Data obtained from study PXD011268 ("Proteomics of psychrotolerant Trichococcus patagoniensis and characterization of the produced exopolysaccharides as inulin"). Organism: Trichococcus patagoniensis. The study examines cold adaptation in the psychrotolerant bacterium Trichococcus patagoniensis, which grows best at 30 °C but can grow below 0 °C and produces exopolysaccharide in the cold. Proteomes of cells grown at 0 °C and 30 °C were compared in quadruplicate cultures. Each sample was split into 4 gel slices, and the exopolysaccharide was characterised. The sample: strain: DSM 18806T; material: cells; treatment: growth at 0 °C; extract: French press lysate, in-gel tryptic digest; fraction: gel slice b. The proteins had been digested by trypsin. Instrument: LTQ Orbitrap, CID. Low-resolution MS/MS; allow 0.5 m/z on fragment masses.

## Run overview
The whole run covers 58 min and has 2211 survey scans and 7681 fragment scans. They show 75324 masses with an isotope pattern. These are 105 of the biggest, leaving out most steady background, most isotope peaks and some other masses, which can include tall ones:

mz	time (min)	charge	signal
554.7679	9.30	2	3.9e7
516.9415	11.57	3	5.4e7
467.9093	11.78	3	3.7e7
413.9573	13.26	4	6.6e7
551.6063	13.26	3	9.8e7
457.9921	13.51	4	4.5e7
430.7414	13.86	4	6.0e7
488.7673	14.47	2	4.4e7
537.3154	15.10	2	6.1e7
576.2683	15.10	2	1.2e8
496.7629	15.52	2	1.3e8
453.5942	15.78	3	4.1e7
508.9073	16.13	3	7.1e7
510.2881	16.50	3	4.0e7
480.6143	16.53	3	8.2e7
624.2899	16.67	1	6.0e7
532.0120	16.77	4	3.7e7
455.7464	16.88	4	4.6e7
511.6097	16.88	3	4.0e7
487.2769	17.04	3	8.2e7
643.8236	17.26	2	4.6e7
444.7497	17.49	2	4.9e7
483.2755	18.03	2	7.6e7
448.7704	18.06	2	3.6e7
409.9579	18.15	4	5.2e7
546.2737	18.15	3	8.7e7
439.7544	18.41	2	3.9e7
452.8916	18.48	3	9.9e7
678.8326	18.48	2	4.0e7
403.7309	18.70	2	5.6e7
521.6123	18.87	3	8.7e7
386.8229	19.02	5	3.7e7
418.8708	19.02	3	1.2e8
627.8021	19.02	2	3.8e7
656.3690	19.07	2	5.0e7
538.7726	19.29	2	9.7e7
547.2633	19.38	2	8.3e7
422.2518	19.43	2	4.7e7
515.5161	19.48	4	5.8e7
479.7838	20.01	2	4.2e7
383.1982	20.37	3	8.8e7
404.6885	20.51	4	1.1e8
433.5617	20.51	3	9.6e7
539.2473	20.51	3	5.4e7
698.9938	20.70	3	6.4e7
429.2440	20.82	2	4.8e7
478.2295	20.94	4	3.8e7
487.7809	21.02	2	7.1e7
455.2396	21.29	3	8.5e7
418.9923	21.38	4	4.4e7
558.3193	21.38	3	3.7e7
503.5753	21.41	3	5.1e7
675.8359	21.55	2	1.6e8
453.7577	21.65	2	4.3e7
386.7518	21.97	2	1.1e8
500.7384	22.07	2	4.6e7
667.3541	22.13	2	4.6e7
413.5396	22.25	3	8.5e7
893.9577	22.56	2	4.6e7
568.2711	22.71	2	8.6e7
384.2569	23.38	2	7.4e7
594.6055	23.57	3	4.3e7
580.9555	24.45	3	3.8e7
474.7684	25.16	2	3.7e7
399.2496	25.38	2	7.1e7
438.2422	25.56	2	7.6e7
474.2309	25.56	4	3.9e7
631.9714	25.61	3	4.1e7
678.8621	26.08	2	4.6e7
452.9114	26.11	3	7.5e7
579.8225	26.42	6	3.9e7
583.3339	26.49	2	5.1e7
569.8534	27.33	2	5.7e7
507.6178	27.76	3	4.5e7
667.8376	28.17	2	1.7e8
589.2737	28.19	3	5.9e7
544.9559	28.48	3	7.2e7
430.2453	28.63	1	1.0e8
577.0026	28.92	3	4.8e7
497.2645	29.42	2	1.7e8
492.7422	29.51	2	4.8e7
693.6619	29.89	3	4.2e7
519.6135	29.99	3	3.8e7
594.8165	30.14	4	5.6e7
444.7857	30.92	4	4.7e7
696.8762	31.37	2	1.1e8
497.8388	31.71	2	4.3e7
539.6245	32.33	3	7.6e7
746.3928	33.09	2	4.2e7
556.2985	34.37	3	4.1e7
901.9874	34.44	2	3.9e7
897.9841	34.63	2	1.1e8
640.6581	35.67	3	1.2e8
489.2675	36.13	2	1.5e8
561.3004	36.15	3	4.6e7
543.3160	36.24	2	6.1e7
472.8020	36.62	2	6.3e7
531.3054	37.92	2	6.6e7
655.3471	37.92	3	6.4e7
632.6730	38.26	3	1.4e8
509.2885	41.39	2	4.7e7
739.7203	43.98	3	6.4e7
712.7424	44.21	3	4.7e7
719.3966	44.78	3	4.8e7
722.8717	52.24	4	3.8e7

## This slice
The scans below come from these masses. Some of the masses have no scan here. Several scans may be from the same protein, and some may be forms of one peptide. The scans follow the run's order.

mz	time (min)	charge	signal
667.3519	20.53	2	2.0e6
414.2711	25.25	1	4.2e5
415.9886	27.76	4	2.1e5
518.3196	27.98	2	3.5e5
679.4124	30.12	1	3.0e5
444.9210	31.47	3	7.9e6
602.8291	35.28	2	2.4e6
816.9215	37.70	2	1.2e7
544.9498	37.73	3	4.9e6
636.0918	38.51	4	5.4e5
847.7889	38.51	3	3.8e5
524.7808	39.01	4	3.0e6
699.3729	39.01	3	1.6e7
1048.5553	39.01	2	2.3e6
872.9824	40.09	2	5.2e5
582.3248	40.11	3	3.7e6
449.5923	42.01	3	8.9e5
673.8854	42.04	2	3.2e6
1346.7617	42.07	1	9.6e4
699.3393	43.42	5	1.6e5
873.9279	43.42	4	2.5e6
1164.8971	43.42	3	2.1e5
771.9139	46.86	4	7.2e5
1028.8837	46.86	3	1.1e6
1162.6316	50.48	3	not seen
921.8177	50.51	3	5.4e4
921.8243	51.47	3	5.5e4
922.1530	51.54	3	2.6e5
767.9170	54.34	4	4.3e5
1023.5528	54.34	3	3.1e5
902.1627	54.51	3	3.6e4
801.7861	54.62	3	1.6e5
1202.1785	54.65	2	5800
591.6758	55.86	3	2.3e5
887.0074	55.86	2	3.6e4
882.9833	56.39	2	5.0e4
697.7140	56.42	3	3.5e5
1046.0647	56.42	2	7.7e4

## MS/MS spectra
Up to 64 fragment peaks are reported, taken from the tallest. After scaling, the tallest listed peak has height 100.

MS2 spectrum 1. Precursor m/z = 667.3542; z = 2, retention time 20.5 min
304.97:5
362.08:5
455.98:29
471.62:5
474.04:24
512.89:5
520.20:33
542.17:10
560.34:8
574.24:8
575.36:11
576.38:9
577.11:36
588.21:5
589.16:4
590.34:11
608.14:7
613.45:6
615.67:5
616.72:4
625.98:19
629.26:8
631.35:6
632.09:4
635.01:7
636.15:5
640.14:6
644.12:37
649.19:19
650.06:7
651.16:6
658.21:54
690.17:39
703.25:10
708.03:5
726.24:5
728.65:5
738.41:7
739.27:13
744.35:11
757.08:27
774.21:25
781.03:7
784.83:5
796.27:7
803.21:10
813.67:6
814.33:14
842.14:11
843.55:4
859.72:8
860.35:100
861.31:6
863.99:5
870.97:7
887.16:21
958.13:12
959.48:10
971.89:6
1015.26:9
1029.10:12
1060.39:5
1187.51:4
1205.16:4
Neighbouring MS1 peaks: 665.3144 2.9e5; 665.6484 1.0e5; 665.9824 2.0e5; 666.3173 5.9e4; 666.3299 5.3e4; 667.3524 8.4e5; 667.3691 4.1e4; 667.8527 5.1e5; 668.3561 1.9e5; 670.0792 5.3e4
Proposed peptide: SGETVGIIGGTGSAK 99%
From: ATP-binding cassette subfamily B protein (C8U37_103189, A0A2T5IPT7)
Marked peaks:
y3+ 304.97
y4+ 362.08
y6+ 520.20
y7+ 577.11
y8+ 690.17
y9+ 803.21
y10+ 860.35
y11+ 959.48
y12+ 1060.39
b5+ 474.04
b7+ 644.12
b8+ 757.08
b9+ 814.33
b14+ 1187.51
b5-H2O+ 455.98
b8-H2O+ 739.27
b9-H2O+ 796.27
precursor-H2O++ 658.21
y10+ iso1 861.31

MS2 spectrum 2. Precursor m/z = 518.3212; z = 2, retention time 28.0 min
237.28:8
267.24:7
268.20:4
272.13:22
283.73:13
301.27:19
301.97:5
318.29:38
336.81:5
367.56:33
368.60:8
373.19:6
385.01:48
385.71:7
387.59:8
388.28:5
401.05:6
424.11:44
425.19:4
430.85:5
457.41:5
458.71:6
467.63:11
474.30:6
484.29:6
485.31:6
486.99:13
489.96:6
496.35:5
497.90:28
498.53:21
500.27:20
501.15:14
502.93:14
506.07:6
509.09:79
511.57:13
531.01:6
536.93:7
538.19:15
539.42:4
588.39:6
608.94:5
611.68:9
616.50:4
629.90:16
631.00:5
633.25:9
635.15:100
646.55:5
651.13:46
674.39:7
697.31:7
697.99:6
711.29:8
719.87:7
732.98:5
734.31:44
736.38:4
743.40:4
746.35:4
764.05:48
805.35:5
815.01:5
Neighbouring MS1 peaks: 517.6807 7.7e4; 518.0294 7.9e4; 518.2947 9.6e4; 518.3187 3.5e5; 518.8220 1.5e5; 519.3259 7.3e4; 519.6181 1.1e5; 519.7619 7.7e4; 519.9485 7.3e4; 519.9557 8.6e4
Proposed peptide: TSLVHLIPR 99%
From: ATP-binding cassette subfamily B protein (C8U37_103189, A0A2T5IPT7)
Marked peaks:
y2+ 272.13
y3+ 385.01
y4+ 497.90
y5+ 635.15
y5++ 318.29
y6+ 734.31
y6++ 367.56
y7++ 424.11
y8++ 467.63
b3+ 301.97
b4+ 401.05
b5+ 538.19
b6+ 651.13
b7+ 764.05
b6-H2O+ 633.25
precursor-H2O++ 509.09

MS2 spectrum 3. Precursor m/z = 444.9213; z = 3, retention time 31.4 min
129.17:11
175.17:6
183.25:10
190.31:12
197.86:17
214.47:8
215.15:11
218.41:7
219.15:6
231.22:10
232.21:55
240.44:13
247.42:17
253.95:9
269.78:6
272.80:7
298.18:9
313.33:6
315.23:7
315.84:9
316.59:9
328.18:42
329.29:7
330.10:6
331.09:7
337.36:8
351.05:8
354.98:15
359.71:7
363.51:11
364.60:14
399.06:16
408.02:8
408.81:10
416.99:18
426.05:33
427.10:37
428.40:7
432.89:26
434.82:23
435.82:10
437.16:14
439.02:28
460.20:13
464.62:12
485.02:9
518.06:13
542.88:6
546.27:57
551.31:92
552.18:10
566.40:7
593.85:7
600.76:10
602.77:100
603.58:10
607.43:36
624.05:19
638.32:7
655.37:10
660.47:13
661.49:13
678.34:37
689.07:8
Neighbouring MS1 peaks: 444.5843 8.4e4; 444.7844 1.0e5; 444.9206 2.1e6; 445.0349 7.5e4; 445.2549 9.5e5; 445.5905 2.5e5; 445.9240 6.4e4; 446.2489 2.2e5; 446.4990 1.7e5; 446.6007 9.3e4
Proposed peptide: KLYLHAFLDGR 70% or KIYLHAFLDGR 25%
I/L variants: identical fragment masses.
From: 2,3-bisphosphoglycerate-independent phosphoglycerate mutase (gpmI, A0A2T5IN72)
Marked peaks for the leading candidate:
y1+ 175.17
y2+ 232.21
y4+ 460.20
y5+ 607.43
y6+ 678.34
y8++ 464.62
y9++ 546.27
y10++ 602.77
b5+ 655.37
b5++ 328.18
b7++ 437.16
b9++ 551.31
b5-NH3+ 638.32
precursor-H2O+++ 439.02

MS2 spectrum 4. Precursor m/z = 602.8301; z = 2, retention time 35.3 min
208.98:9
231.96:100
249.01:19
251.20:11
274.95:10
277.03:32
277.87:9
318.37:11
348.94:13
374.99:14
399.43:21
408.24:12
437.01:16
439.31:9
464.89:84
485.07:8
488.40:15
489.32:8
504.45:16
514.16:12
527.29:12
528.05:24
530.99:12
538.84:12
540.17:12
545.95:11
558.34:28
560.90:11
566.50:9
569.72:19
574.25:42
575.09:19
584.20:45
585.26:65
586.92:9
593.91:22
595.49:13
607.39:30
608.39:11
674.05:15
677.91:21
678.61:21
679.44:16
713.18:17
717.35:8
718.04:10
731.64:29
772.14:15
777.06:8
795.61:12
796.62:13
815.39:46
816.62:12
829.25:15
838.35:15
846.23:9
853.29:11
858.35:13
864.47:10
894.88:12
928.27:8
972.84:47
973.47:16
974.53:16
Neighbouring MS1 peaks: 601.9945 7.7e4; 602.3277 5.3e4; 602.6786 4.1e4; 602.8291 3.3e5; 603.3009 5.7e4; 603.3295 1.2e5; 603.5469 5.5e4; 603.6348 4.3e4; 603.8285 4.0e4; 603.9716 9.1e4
Proposed peptide: LYLHAFLDGR 70% or IYLHAFLDGR 25%
I/L variants: identical fragment masses.
From: 2,3-bisphosphoglycerate-independent phosphoglycerate mutase (gpmI, A0A2T5IN72)
Marked peaks for the leading candidate:
y2+ 231.96
y5+ 607.39
y7+ 815.39
y7++ 408.24
y8+ 928.27
y8++ 464.89
b2+ 277.03
b4+ 527.29
b7+ 858.35
b8+ 973.47
a2+ 249.01
precursor-H2O++ 593.91
y5+ iso1 608.39

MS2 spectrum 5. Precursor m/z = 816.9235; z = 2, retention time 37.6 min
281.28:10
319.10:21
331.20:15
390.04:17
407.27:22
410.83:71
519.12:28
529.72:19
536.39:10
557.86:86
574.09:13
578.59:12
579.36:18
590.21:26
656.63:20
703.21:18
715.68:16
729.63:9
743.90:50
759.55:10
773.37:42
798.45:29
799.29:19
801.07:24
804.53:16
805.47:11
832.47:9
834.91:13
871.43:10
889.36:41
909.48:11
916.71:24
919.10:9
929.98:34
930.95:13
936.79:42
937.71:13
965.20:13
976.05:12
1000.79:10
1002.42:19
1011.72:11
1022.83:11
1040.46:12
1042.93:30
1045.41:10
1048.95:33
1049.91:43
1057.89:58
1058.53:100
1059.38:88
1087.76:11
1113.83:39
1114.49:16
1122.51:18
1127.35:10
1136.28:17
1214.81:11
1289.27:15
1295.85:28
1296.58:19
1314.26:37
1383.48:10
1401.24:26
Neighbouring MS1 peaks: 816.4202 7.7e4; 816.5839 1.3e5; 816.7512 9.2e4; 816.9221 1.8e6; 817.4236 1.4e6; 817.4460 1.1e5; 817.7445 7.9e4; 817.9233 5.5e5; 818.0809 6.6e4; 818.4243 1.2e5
Proposed peptide: AMEEIGLGEIATVSGR 99%
From: 2,3-bisphosphoglycerate-independent phosphoglycerate mutase (gpmI, A0A2T5IN72)
Marked peaks:
y3+ 319.10
y5+ 519.12
y6+ 590.21
y7+ 703.21
y9+ 889.36
y10+ 1002.42
y11+ 1059.38
y14++ 715.68
b5+ 574.09
b7+ 743.90
b8+ 801.07
b9+ 929.98
b11+ 1114.49
b13+ 1314.26
b14-H2O+ 1383.48
b9+ iso1 930.95

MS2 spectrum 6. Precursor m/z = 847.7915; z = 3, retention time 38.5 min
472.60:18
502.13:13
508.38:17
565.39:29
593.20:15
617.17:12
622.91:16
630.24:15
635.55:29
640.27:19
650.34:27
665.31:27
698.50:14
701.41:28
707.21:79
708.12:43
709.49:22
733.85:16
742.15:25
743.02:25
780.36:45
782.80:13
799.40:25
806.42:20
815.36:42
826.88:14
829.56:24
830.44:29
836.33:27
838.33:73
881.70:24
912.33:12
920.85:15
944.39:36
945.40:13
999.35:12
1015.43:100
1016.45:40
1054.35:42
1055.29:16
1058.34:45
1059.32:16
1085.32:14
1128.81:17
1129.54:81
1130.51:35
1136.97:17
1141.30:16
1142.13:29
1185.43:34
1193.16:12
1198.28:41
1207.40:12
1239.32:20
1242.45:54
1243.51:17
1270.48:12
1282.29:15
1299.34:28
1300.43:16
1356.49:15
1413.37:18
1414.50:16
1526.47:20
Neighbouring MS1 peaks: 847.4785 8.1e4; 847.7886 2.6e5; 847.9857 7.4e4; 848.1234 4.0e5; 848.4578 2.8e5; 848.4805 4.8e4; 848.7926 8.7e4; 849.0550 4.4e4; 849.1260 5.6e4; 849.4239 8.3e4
Proposed peptide: RIPANIDYDAINGIANEAKQNLK 99%
From: tRNA uridine 5-carboxymethylaminomethyl modification enzyme MnmG (mnmG, A0A2T5IIG2)
Marked peaks:
y4+ 502.13
y5+ 630.24
y6+ 701.41
y7+ 830.44
y8+ 944.39
y9+ 1015.43
y9++ 508.38
y11+ 1185.43
y11++ 593.20
y12++ 650.34
y16++ 881.70
y21++ 1136.97
y22++ 1193.16
b6+ 665.31
b7+ 780.36
b9+ 1058.34
b10+ 1129.54
b10++ 565.39
b11+ 1242.45
b12+ 1356.49
b17++ 920.85
b22++ 1198.28
y8++ or b8++ 472.60
b13++ or y13++ 707.21
y8+ iso1 945.40
y9+ iso1 1016.45
b9+ iso1 1059.32
b10+ iso1 1130.51
b11+ iso1 1243.51

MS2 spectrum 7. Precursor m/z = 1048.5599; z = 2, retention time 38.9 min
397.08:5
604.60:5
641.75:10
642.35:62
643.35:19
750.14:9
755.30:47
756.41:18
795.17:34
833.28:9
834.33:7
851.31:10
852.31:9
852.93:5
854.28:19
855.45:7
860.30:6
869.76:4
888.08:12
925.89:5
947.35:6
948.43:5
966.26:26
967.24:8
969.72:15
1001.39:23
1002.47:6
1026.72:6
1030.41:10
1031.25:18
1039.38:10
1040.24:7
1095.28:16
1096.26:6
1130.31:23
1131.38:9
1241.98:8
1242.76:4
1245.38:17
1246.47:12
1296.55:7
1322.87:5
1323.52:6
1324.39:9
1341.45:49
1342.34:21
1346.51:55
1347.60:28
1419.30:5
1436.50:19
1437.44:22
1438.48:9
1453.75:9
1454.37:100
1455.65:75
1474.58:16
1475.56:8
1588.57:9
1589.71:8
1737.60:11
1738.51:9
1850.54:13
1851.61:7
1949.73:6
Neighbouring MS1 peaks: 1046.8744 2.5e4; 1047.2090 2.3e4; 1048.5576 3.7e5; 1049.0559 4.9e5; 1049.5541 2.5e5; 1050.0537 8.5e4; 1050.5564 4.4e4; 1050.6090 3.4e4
Proposed peptide: ASYADNKTDEFVLPSVIVK 99%
From: 2,3-bisphosphoglycerate-independent phosphoglycerate mutase (gpmI, A0A2T5IN72)
Marked peaks:
y6+ 642.35
y7+ 755.30
y8+ 854.28
y9+ 1001.39
y10+ 1130.31
y11+ 1245.38
y12+ 1346.51
y13+ 1474.58
y14+ 1588.57
y14++ 795.17
y16++ 888.08
y17++ 969.72
b7+ 750.14
b8+ 851.31
b9+ 966.26
b10+ 1095.28
b12+ 1341.45
b13+ 1454.37
b16+ 1737.60
b17+ 1850.54
b17++ 925.89
b18+ 1949.73
b8-H2O+ 833.28
b12-H2O+ 1323.52
b12-NH3+ 1324.39
b13-H2O+ 1436.50
b13-NH3+ 1437.44
precursor-H2O++ 1039.38
y6+ iso1 643.35
y7+ iso1 756.41
y8+ iso1 855.45
b9+ iso1 967.24
y9+ iso1 1002.47
b10+ iso1 1096.26
y10+ iso1 1131.38
y11+ iso1 1246.47
b12+ iso1 1342.34
y12+ iso1 1347.60
b13-NH3+ iso1 1438.48
y13+ iso1 1475.56
y14+ iso1 1589.71
b16+ iso1 1738.51
b17+ iso1 1851.61

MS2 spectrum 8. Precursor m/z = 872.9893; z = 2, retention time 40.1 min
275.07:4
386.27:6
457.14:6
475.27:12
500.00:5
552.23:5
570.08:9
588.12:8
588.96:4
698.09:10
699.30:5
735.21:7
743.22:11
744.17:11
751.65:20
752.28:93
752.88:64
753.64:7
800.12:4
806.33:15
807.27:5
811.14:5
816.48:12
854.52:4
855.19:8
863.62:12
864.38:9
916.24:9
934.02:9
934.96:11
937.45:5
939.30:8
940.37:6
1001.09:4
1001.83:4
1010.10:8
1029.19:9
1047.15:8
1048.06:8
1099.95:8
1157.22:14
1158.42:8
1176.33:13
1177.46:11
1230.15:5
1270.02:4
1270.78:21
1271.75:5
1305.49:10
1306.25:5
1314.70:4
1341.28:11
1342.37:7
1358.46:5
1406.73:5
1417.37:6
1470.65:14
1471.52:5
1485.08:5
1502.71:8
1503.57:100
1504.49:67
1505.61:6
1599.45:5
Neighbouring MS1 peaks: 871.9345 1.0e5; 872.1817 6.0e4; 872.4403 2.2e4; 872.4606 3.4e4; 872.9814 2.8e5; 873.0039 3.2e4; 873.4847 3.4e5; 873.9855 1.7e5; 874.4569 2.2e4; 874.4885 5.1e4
Proposed peptide: LKPTEELQAFLAEQK 99%
From: tRNA uridine 5-carboxymethylaminomethyl modification enzyme MnmG (mnmG, A0A2T5IIG2)
Marked peaks:
y2+ 275.07
y4+ 475.27
y5+ 588.12
y6+ 735.21
y7+ 806.33
y10+ 1176.33
y11+ 1305.49
y12+ 1406.73
y13+ 1503.57
y13++ 752.28
y14++ 816.48
b6+ 698.09
b7+ 811.14
b8+ 939.30
b10+ 1157.22
b11+ 1270.78
b13+ 1470.65
y4-H2O+ 457.14
y5-H2O+ 570.08
y8-H2O+ 916.24
y13-H2O++ 743.22
b5-NH3+ 552.23
precursor-H2O++ 863.62
y5+ iso1 588.96
y7+ iso1 807.27
b8+ iso1 940.37
y10+ iso1 1177.46
b11+ iso1 1271.75
b13+ iso1 1471.52
y13+ iso1 1504.49

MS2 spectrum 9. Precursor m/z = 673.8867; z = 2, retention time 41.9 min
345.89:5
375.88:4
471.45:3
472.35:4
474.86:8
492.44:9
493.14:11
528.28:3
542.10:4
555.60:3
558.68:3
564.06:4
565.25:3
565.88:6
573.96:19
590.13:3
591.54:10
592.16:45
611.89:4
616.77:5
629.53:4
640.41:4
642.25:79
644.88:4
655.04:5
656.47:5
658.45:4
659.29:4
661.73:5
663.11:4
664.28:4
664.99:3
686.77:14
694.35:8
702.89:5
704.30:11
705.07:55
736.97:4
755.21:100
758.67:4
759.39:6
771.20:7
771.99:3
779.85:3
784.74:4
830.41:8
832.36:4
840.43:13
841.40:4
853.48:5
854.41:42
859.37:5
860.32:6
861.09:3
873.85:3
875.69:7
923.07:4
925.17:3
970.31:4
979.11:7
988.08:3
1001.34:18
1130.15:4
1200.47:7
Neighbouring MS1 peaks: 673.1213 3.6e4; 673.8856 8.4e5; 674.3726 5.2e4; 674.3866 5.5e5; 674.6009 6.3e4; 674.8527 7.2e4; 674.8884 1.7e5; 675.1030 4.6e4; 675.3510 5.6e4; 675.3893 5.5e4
Compared with scan 7, the neutral mass is about 749.35 Da lighter. Shared peaks include that scan's y6+, y7+, y8+ and y9+. Shifted by that mass: that scan's b10+ to 345.89 (b3+ here), b12+ to 592.16 (b5+ here), b13+ to 705.07 (b6+ here), b18+ to 1200.47 (b11+ here).
Proposed peptide: TDEFVLPSVIVK 99%
From: 2,3-bisphosphoglycerate-independent phosphoglycerate mutase (gpmI, A0A2T5IN72)
Marked peaks:
y6+ 642.25
y7+ 755.21
y8+ 854.41
y9+ 1001.34
b3+ 345.89
b4+ 493.14
b5+ 592.16
b6+ 705.07
b11+ 1200.47
y5-NH3+ 528.28
y9-H2O++ 492.44
b5-H2O+ 573.96
b9-H2O+ 970.31
a5+ 564.06

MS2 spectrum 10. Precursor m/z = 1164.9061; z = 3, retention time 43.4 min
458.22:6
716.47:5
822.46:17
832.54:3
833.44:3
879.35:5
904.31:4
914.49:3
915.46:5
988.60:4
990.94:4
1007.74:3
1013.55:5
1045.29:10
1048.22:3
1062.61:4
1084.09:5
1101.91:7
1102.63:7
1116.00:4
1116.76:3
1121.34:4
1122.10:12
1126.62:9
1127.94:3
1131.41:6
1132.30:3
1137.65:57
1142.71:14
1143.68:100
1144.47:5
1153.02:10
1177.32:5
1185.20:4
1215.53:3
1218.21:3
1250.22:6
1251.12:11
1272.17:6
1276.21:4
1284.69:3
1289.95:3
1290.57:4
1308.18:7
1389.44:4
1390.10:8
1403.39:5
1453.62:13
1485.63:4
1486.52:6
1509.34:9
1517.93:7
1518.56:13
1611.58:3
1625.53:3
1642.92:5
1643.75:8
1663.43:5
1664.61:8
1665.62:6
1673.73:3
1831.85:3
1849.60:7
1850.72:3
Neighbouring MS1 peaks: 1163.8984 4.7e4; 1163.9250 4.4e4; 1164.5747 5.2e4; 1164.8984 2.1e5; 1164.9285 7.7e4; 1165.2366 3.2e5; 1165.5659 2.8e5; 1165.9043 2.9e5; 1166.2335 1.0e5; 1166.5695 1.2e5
Proposed peptide: EINDDKYDAIILNFANPDM[+15.9949]VGHSGM[+15.9949]LEPTIK 99%
From: 2,3-bisphosphoglycerate-independent phosphoglycerate mutase (gpmI, A0A2T5IN72)
Marked peaks:
y4+ 458.22
y8+ 904.31
y12+ 1284.69
y13++ 716.47
y15+ 1643.75
y15++ 822.46
y16++ 879.35
y18++ 988.60
y19++ 1045.29
y20++ 1101.91
y23++ 1251.12
y24++ 1308.18
y30+++ 1122.10
b10+ 1177.32
b11+ 1290.57
b27++ 1518.56
b16-H2O+ 1831.85
b27-H2O++ 1509.34
b26++ or y26++ 1453.62
b14+ or b30-H2O++ 1664.61

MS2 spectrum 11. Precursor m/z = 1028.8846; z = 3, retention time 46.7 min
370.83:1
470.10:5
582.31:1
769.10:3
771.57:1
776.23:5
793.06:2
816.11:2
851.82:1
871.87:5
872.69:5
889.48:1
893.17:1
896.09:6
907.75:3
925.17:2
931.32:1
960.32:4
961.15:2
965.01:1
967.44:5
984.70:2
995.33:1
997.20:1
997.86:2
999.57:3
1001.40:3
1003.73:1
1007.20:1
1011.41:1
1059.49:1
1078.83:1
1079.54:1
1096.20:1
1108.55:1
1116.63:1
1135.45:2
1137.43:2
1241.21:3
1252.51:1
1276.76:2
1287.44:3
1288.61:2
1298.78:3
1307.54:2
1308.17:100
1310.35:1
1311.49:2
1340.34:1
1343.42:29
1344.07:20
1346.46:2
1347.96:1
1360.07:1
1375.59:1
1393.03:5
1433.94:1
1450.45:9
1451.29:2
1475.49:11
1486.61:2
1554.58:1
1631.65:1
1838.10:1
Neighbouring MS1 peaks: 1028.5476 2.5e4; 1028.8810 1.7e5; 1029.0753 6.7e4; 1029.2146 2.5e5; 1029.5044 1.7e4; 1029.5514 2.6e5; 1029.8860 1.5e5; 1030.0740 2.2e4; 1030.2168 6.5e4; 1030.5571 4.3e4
Proposed peptide: LADVAPTM[+15.9949]LDLLNVEKPAEMTGESLIVKA 85% or other 15%
From: 2,3-bisphosphoglycerate-independent phosphoglycerate mutase (gpmI, A0A2T5IN72)
Marked peaks:
y24++ 1308.17
y25++ 1343.42
y27++ 1450.45
y28++ 1486.61
b5+ 470.10

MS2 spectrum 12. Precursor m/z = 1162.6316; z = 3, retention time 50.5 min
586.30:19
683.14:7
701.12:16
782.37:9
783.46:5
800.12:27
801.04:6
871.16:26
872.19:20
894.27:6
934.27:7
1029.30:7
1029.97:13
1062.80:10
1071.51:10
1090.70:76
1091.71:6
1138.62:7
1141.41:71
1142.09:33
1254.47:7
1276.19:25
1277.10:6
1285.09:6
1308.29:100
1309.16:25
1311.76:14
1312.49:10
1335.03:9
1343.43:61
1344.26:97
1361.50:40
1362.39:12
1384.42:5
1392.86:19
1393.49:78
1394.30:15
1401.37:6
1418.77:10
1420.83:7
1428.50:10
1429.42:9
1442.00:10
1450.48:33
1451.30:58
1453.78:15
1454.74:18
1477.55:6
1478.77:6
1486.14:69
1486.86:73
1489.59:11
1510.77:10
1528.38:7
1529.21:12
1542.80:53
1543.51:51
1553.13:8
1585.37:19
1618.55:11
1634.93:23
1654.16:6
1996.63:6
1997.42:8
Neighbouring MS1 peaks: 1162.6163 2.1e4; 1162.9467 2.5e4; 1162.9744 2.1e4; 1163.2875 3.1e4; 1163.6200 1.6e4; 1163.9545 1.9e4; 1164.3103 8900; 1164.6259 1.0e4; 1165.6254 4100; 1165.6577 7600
Relative to scan 11, this peptide measures about 401.24 Da heavier. The peaks in common include scan 11's y24++, y25++, y27++ and y28++. Moved by the same mass: scan 11's b5+ to 871.16 (b9+ here).
Proposed peptide: TDGKLADVAPTMLDLLNVEKPAEM[+15.9949]TGESLIVKA 90%
From: 2,3-bisphosphoglycerate-independent phosphoglycerate mutase (gpmI, A0A2T5IN72)
Marked peaks:
y13+ 1361.50
y14+ 1489.59
y15+ 1618.55
y19++ 1029.97
y24++ 1308.29
y25++ 1343.43
y26++ 1393.49
y27++ 1450.48
y28++ 1486.14
y29++ 1542.80
y30+++ 1071.51
y31+++ 1090.70
b6+ 586.30
b7+ 701.12
b8+ 800.12
b9+ 871.16
b18++ 934.27
b19+ 1996.63
b20++ 1062.80
b24++ 1285.09
b29++ 1529.21
b30++ 1585.37
b31++ 1634.93
b7-H2O+ 683.14
b24-H2O++ 1276.19
b14+ or b27++ 1428.50
b8+ iso1 801.04
y13+ iso1 1362.39

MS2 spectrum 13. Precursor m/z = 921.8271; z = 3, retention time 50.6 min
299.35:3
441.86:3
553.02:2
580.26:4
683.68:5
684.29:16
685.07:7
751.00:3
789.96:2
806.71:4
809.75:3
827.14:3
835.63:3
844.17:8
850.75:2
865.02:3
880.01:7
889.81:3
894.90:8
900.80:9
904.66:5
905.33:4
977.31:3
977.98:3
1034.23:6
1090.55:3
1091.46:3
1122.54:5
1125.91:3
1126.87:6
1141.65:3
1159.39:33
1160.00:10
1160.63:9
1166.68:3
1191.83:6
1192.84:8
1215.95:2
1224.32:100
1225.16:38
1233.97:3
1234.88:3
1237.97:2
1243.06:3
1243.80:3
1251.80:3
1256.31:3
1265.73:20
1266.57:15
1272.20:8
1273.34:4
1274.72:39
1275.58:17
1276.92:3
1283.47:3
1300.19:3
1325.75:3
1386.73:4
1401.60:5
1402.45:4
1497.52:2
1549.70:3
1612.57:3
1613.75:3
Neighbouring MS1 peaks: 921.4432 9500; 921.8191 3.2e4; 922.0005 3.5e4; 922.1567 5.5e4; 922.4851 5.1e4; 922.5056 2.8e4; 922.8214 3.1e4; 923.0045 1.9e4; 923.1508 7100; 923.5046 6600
Proposed peptide: SKTPVAIIILDGFGWRNEM[+15.9949]MGNAVK 45% or SKTPVAIIILDGFGWRNEMM[+15.9949]GNAVK 40%
These differ only in where the modification sits.
From: 2,3-bisphosphoglycerate-independent phosphoglycerate mutase (gpmI, A0A2T5IN72)
Marked peaks for the leading candidate:
y18++ 1034.23
y19++ 1090.55
y23++ 1274.72
y23-H2O++ 1265.73
y22++ or b22++ 1224.32

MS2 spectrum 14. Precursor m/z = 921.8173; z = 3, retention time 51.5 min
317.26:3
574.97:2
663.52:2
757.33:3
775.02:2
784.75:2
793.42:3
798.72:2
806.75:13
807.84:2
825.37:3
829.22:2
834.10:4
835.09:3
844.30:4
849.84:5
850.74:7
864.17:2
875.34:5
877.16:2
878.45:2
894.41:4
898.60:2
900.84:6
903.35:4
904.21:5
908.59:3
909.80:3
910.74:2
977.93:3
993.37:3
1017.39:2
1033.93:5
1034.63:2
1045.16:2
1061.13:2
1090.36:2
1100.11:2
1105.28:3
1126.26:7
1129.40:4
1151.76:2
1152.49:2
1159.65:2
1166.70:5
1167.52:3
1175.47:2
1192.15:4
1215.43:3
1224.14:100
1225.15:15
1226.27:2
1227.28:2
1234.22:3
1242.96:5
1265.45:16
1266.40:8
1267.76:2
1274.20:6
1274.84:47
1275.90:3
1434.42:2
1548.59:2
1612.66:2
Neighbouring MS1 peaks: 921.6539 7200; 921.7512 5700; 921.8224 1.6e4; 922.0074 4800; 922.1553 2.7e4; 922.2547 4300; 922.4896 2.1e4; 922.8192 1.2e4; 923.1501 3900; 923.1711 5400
Proposed peptide: SKTPVAIIILDGFGWRNEM[+15.9949]MGNAVK 50% or SKTPVAIIILDGFGWRNEMM[+15.9949]GNAVK 45%
These differ only in where the modification sits.
From: 2,3-bisphosphoglycerate-independent phosphoglycerate mutase (gpmI, A0A2T5IN72)
Marked peaks for the leading candidate:
y14+ 1612.66
y14++ 806.75
y18++ 1033.93
y20++ 1126.26
y23++ 1274.84
b11+ 1151.76
y23-H2O++ 1265.45
b8-NH3+ 793.42
y22++ or b22++ 1224.14

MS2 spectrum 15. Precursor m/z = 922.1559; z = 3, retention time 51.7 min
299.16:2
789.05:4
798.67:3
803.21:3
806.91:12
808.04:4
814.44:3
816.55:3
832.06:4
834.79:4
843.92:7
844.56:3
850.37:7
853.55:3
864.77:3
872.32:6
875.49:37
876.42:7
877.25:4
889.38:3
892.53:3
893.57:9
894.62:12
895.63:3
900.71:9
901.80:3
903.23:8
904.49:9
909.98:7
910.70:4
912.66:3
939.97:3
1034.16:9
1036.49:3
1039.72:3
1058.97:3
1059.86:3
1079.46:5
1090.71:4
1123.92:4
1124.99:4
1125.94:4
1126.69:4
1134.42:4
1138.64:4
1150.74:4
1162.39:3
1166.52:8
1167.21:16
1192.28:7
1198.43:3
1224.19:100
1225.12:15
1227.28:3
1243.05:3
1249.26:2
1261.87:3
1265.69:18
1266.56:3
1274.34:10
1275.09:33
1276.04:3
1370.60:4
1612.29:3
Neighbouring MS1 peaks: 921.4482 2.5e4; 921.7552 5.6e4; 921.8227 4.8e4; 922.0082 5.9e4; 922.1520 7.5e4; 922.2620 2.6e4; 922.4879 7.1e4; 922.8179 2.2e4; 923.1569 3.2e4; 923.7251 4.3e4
Proposed peptide: SKTPVAIIILDGFGWRNEM[+15.9949]MGNAVK as its M+1 isotope 85% or other 15%
From: 2,3-bisphosphoglycerate-independent phosphoglycerate mutase (gpmI, A0A2T5IN72)
Marked peaks:
y14++ 806.91
y18++ 1034.16
y19++ 1090.71
y23++ 1275.09
b20++ 1138.64
b21++ 1167.21
y23-H2O++ 1265.69
y22++ or b22++ 1224.19

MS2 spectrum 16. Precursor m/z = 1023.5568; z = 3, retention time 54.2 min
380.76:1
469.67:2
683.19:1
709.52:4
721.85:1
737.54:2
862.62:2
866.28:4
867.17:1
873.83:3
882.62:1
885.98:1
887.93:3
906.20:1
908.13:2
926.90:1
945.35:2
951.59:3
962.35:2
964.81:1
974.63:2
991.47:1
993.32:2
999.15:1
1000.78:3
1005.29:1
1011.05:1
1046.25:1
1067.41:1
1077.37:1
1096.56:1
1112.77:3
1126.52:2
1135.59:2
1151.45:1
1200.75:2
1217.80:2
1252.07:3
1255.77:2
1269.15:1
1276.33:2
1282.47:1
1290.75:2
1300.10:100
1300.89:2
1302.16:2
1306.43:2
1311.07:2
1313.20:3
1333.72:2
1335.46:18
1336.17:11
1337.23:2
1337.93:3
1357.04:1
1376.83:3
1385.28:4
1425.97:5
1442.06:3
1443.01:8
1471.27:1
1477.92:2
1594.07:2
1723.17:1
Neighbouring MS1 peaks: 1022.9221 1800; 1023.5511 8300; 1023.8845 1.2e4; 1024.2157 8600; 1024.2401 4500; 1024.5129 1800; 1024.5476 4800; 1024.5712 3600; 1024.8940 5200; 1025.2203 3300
Proposed peptide: LADVAPTMLDLLNVEKPAEMTGESLIVKA 99%
From: 2,3-bisphosphoglycerate-independent phosphoglycerate mutase (gpmI, A0A2T5IN72)
Marked peaks:
y21++ 1135.59
y23++ 1252.07
y24++ 1300.10
y25++ 1335.46
y26++ 1385.28
y27++ 1443.01
y27+++ 962.35
b16++ 862.62
b25-H2O++ 1311.07

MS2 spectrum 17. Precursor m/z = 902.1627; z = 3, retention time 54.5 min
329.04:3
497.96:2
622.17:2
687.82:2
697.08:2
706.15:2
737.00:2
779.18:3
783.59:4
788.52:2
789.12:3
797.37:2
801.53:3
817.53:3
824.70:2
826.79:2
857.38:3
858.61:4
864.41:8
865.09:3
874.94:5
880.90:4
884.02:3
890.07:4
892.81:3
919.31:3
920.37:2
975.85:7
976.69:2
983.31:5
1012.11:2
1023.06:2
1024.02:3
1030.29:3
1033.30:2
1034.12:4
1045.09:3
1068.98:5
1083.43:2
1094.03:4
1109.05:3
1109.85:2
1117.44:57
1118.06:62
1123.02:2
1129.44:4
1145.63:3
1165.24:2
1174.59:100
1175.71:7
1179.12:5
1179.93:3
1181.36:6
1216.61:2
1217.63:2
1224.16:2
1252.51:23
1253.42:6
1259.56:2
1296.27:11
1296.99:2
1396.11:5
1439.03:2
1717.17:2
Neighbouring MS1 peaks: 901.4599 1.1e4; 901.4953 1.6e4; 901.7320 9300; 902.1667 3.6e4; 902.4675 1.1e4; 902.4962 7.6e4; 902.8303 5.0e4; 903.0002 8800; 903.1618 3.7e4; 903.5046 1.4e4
Proposed peptide: ISGVNPADISVLMVYVTQGKIAKTAE 99%
From: tRNA uridine 5-carboxymethylaminomethyl modification enzyme MnmG (mnmG, A0A2T5IIG2)
Marked peaks:
y8+ 817.53
y11+ 1145.63
y20++ 1068.98
y21++ 1118.06
y22++ 1174.59
y23++ 1224.16
y24++ 1252.51
y25++ 1296.27

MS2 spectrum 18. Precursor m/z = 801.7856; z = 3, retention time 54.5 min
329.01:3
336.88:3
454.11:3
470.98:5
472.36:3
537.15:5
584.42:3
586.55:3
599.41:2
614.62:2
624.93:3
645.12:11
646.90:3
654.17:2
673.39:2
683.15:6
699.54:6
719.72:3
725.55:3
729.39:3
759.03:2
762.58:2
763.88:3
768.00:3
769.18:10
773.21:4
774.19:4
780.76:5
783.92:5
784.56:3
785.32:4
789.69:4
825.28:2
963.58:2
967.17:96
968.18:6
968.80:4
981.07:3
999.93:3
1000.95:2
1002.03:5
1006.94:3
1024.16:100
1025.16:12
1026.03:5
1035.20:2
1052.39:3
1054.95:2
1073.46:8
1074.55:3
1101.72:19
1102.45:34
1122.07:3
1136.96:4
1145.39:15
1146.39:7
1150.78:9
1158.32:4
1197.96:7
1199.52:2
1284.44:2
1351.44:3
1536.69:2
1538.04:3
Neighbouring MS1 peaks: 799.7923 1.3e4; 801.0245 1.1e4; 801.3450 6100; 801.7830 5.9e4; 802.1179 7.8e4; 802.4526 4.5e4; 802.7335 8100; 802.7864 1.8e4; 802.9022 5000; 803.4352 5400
Against scan 17, this peptide measures about 301.13 Da lighter. Shifted by that mass, divided by the ion's charge: that scan's y21++ to 967.17 (y18++ here), y22++ to 1024.16 (y19++ here), y23++ to 1073.46 (y20++ here), y25++ to 1145.39 (y22++ here).
Proposed peptide: ISGVNPADISVLMVYVTQGKIAK 90%
From: tRNA uridine 5-carboxymethylaminomethyl modification enzyme MnmG (mnmG, A0A2T5IIG2)
Marked peaks:
y13++ 725.55
y14++ 769.18
y18++ 967.17
y18+++ 645.12
y19++ 1024.16
y20++ 1073.46
y21++ 1102.45
y22++ 1145.39

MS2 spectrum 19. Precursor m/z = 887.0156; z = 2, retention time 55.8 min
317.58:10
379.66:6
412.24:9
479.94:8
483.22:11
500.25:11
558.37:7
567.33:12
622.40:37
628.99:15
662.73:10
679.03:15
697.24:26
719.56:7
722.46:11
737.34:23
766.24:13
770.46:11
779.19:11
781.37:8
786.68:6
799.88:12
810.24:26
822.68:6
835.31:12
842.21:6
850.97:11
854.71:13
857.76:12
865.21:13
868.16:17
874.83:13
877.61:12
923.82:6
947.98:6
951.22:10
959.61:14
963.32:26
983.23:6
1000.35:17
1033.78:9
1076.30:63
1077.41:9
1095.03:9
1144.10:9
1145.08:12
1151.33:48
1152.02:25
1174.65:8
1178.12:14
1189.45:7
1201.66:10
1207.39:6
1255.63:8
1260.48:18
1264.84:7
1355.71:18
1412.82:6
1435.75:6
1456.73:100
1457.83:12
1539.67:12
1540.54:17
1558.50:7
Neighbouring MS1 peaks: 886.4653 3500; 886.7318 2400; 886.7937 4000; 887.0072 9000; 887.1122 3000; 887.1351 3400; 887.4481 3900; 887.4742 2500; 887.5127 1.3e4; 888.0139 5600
Proposed peptide: SKTPVAIIILDGFGWR 99%
From: 2,3-bisphosphoglycerate-independent phosphoglycerate mutase (gpmI, A0A2T5IN72)
Marked peaks:
y5+ 622.40
y6+ 737.34
y8+ 963.32
y9+ 1076.30
y10+ 1189.45
y11+ 1260.48
y13+ 1456.73
y14++ 779.19
b7+ 697.24
b8+ 810.24
b11+ 1151.33
b13+ 1355.71
b14+ 1412.82
b15++ 799.88
y14-H2O+ 1539.67
y14-H2O++ 770.46
b6-NH3+ or b11-H2O++ 567.33
y9+ iso1 1077.41
y13+ iso1 1457.83

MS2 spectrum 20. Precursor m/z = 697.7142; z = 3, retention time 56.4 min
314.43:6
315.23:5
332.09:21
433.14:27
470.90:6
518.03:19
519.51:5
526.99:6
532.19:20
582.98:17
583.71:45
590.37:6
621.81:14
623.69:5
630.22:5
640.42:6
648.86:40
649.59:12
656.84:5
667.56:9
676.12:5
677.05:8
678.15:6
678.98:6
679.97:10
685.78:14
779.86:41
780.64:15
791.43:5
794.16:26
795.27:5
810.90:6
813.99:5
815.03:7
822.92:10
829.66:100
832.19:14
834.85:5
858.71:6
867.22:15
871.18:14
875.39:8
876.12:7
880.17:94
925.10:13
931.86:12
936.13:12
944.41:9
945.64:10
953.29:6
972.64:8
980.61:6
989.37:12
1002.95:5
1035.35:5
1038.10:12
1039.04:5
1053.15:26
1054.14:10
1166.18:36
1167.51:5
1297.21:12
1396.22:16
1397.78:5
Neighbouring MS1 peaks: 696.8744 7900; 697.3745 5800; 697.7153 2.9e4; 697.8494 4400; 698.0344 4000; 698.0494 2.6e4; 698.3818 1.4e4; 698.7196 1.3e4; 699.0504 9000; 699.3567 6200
Compared with scan 17, the neutral mass is about 613.35 Da lighter. Moved by the same mass, divided by the ion's charge: that scan's y11+ to 532.19 (y5+ here), y21++ to 810.90 (y15++ here), y24++ to 945.64 (y18++ here), y25++ to 989.37 (y19++ here).
Proposed peptide: ISGVNPADISVLMVYVTQGK 99%
From: tRNA uridine 5-carboxymethylaminomethyl modification enzyme MnmG (mnmG, A0A2T5IIG2)
Marked peaks:
y3+ 332.09
y4+ 433.14
y5+ 532.19
y7+ 794.16
y8+ 925.10
y9+ 1038.10
y9++ 519.51
y15++ 810.90
y18++ 945.64
y19++ 989.37
b5+ 470.90
b9+ 867.22
b11+ 1053.15
b11++ 526.99
b12+ 1166.18
b12++ 583.71
b13+ 1297.21
b13++ 648.86
b16++ 829.66
b17++ 880.17
b18++ 944.41
b19++ 972.64
y6-H2O+ 677.05
y16-H2O++ 858.71
b11-H2O+ 1035.35
b11-H2O++ 518.03
b17-H2O++ 871.18
y7+ iso1 795.27
y9+ iso1 1039.04
b11+ iso1 1054.14

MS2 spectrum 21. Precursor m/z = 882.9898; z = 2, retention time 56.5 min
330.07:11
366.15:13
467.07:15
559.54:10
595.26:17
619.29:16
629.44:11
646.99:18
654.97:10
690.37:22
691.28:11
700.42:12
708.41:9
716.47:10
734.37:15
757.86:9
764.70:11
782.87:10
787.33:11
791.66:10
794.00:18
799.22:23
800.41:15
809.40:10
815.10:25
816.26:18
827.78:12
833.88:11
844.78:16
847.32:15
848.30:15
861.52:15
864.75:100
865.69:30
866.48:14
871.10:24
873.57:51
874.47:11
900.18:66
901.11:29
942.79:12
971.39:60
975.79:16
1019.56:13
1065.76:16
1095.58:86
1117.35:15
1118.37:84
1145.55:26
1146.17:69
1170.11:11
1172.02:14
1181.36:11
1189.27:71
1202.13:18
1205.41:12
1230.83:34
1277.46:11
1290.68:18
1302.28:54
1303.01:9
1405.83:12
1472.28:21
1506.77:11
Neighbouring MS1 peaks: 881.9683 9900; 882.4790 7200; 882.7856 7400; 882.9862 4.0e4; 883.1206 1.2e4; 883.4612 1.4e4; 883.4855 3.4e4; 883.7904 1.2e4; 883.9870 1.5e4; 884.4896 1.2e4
Proposed peptide: YEGLIAFAPFEVALPK 90%
From: tRNA uridine 5-carboxymethylaminomethyl modification enzyme MnmG (mnmG, A0A2T5IIG2)
Marked peaks:
y8+ 900.18
y9+ 971.39
y10+ 1118.37
y10++ 559.54
y11+ 1189.27
y11++ 595.26
y12+ 1302.28
y13++ 708.41
b6+ 646.99
b7+ 794.00
precursor-H2O++ 873.57
y8+ iso1 901.11

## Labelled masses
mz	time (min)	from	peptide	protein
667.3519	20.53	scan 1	SGETVGIIGGTGSAK	ATP-binding cassette subfamily B protein (A0A2T5IPT7)
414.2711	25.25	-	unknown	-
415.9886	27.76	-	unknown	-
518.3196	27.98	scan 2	TSLVHLIPR	ATP-binding cassette subfamily B protein (A0A2T5IPT7)
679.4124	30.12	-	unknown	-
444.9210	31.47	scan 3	KLYLHAFLDGR (I or L uncertain)	gpmI
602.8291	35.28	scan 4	LYLHAFLDGR (I or L uncertain)	gpmI
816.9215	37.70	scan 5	AMEEIGLGEIATVSGR	gpmI
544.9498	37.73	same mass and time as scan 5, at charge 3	AMEEIGLGEIATVSGR	gpmI
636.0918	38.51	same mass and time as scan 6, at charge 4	RIPANIDYDAINGIANEAKQNLK	mnmG
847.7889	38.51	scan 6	RIPANIDYDAINGIANEAKQNLK	mnmG
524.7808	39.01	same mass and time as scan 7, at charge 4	ASYADNKTDEFVLPSVIVK	gpmI
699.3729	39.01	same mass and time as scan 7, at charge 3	ASYADNKTDEFVLPSVIVK	gpmI
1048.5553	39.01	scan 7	ASYADNKTDEFVLPSVIVK	gpmI
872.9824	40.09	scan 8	LKPTEELQAFLAEQK	mnmG
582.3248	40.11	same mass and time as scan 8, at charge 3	LKPTEELQAFLAEQK	mnmG
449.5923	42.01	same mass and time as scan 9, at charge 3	TDEFVLPSVIVK	gpmI
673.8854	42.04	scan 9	TDEFVLPSVIVK	gpmI
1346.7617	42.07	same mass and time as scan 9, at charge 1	TDEFVLPSVIVK	gpmI
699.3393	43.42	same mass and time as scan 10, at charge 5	EINDDKYDAIILNFANPDM[+15.9949]VGHSGM[+15.9949]LEPTIK	gpmI
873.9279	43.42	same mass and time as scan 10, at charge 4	EINDDKYDAIILNFANPDM[+15.9949]VGHSGM[+15.9949]LEPTIK	gpmI
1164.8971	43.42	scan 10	EINDDKYDAIILNFANPDM[+15.9949]VGHSGM[+15.9949]LEPTIK	gpmI
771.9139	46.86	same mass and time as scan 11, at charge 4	LADVAPTM[+15.9949]LDLLNVEKPAEMTGESLIVKA	gpmI
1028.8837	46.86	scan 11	LADVAPTM[+15.9949]LDLLNVEKPAEMTGESLIVKA	gpmI
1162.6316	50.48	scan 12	TDGKLADVAPTMLDLLNVEKPAEM[+15.9949]TGESLIVKA	gpmI
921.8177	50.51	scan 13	SKTPVAIIILDGFGWRNEM[+15.9949]MGNAVK (site uncertain)	gpmI
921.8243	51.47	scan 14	SKTPVAIIILDGFGWRNEM[+15.9949]MGNAVK (site uncertain)	gpmI
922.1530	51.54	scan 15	SKTPVAIIILDGFGWRNEM[+15.9949]MGNAVK as its M+1 isotope	gpmI
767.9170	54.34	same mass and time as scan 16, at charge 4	LADVAPTMLDLLNVEKPAEMTGESLIVKA	gpmI
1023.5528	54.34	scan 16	LADVAPTMLDLLNVEKPAEMTGESLIVKA	gpmI
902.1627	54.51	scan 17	ISGVNPADISVLMVYVTQGKIAKTAE	mnmG
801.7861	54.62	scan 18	ISGVNPADISVLMVYVTQGKIAK	mnmG
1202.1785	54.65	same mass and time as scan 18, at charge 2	ISGVNPADISVLMVYVTQGKIAK	mnmG
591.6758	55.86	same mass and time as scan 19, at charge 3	SKTPVAIIILDGFGWR	gpmI
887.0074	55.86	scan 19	SKTPVAIIILDGFGWR	gpmI
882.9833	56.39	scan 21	YEGLIAFAPFEVALPK	mnmG
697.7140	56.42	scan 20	ISGVNPADISVLMVYVTQGK	mnmG
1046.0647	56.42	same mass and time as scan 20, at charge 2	ISGVNPADISVLMVYVTQGK	mnmG

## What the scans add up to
- Scans 1 and 2: 2 peptides of ATP-binding cassette subfamily B protein (C8U37_103189, A0A2T5IPT7). These scans cover residues 359-382 of its 579 residues.
- Scans 3, 4, 5, 7, 9, 10, 11, 12, 13, 14, 15, 16 and 19: 10 peptides of 2,3-bisphosphoglycerate-independent phosphoglycerate mutase (gpmI, A0A2T5IN72). These scans cover residues 2-26, 143-153, 170-185, 222-240, 384-414 and 478-510 of its 510 residues.
- Scans 6, 8, 17, 18, 20 and 21: 6 peptides of tRNA uridine 5-carboxymethylaminomethyl modification enzyme MnmG (mnmG, A0A2T5IIG2). These scans cover residues 488-502, 523-538, 571-593 and 606-631 of its 631 residues.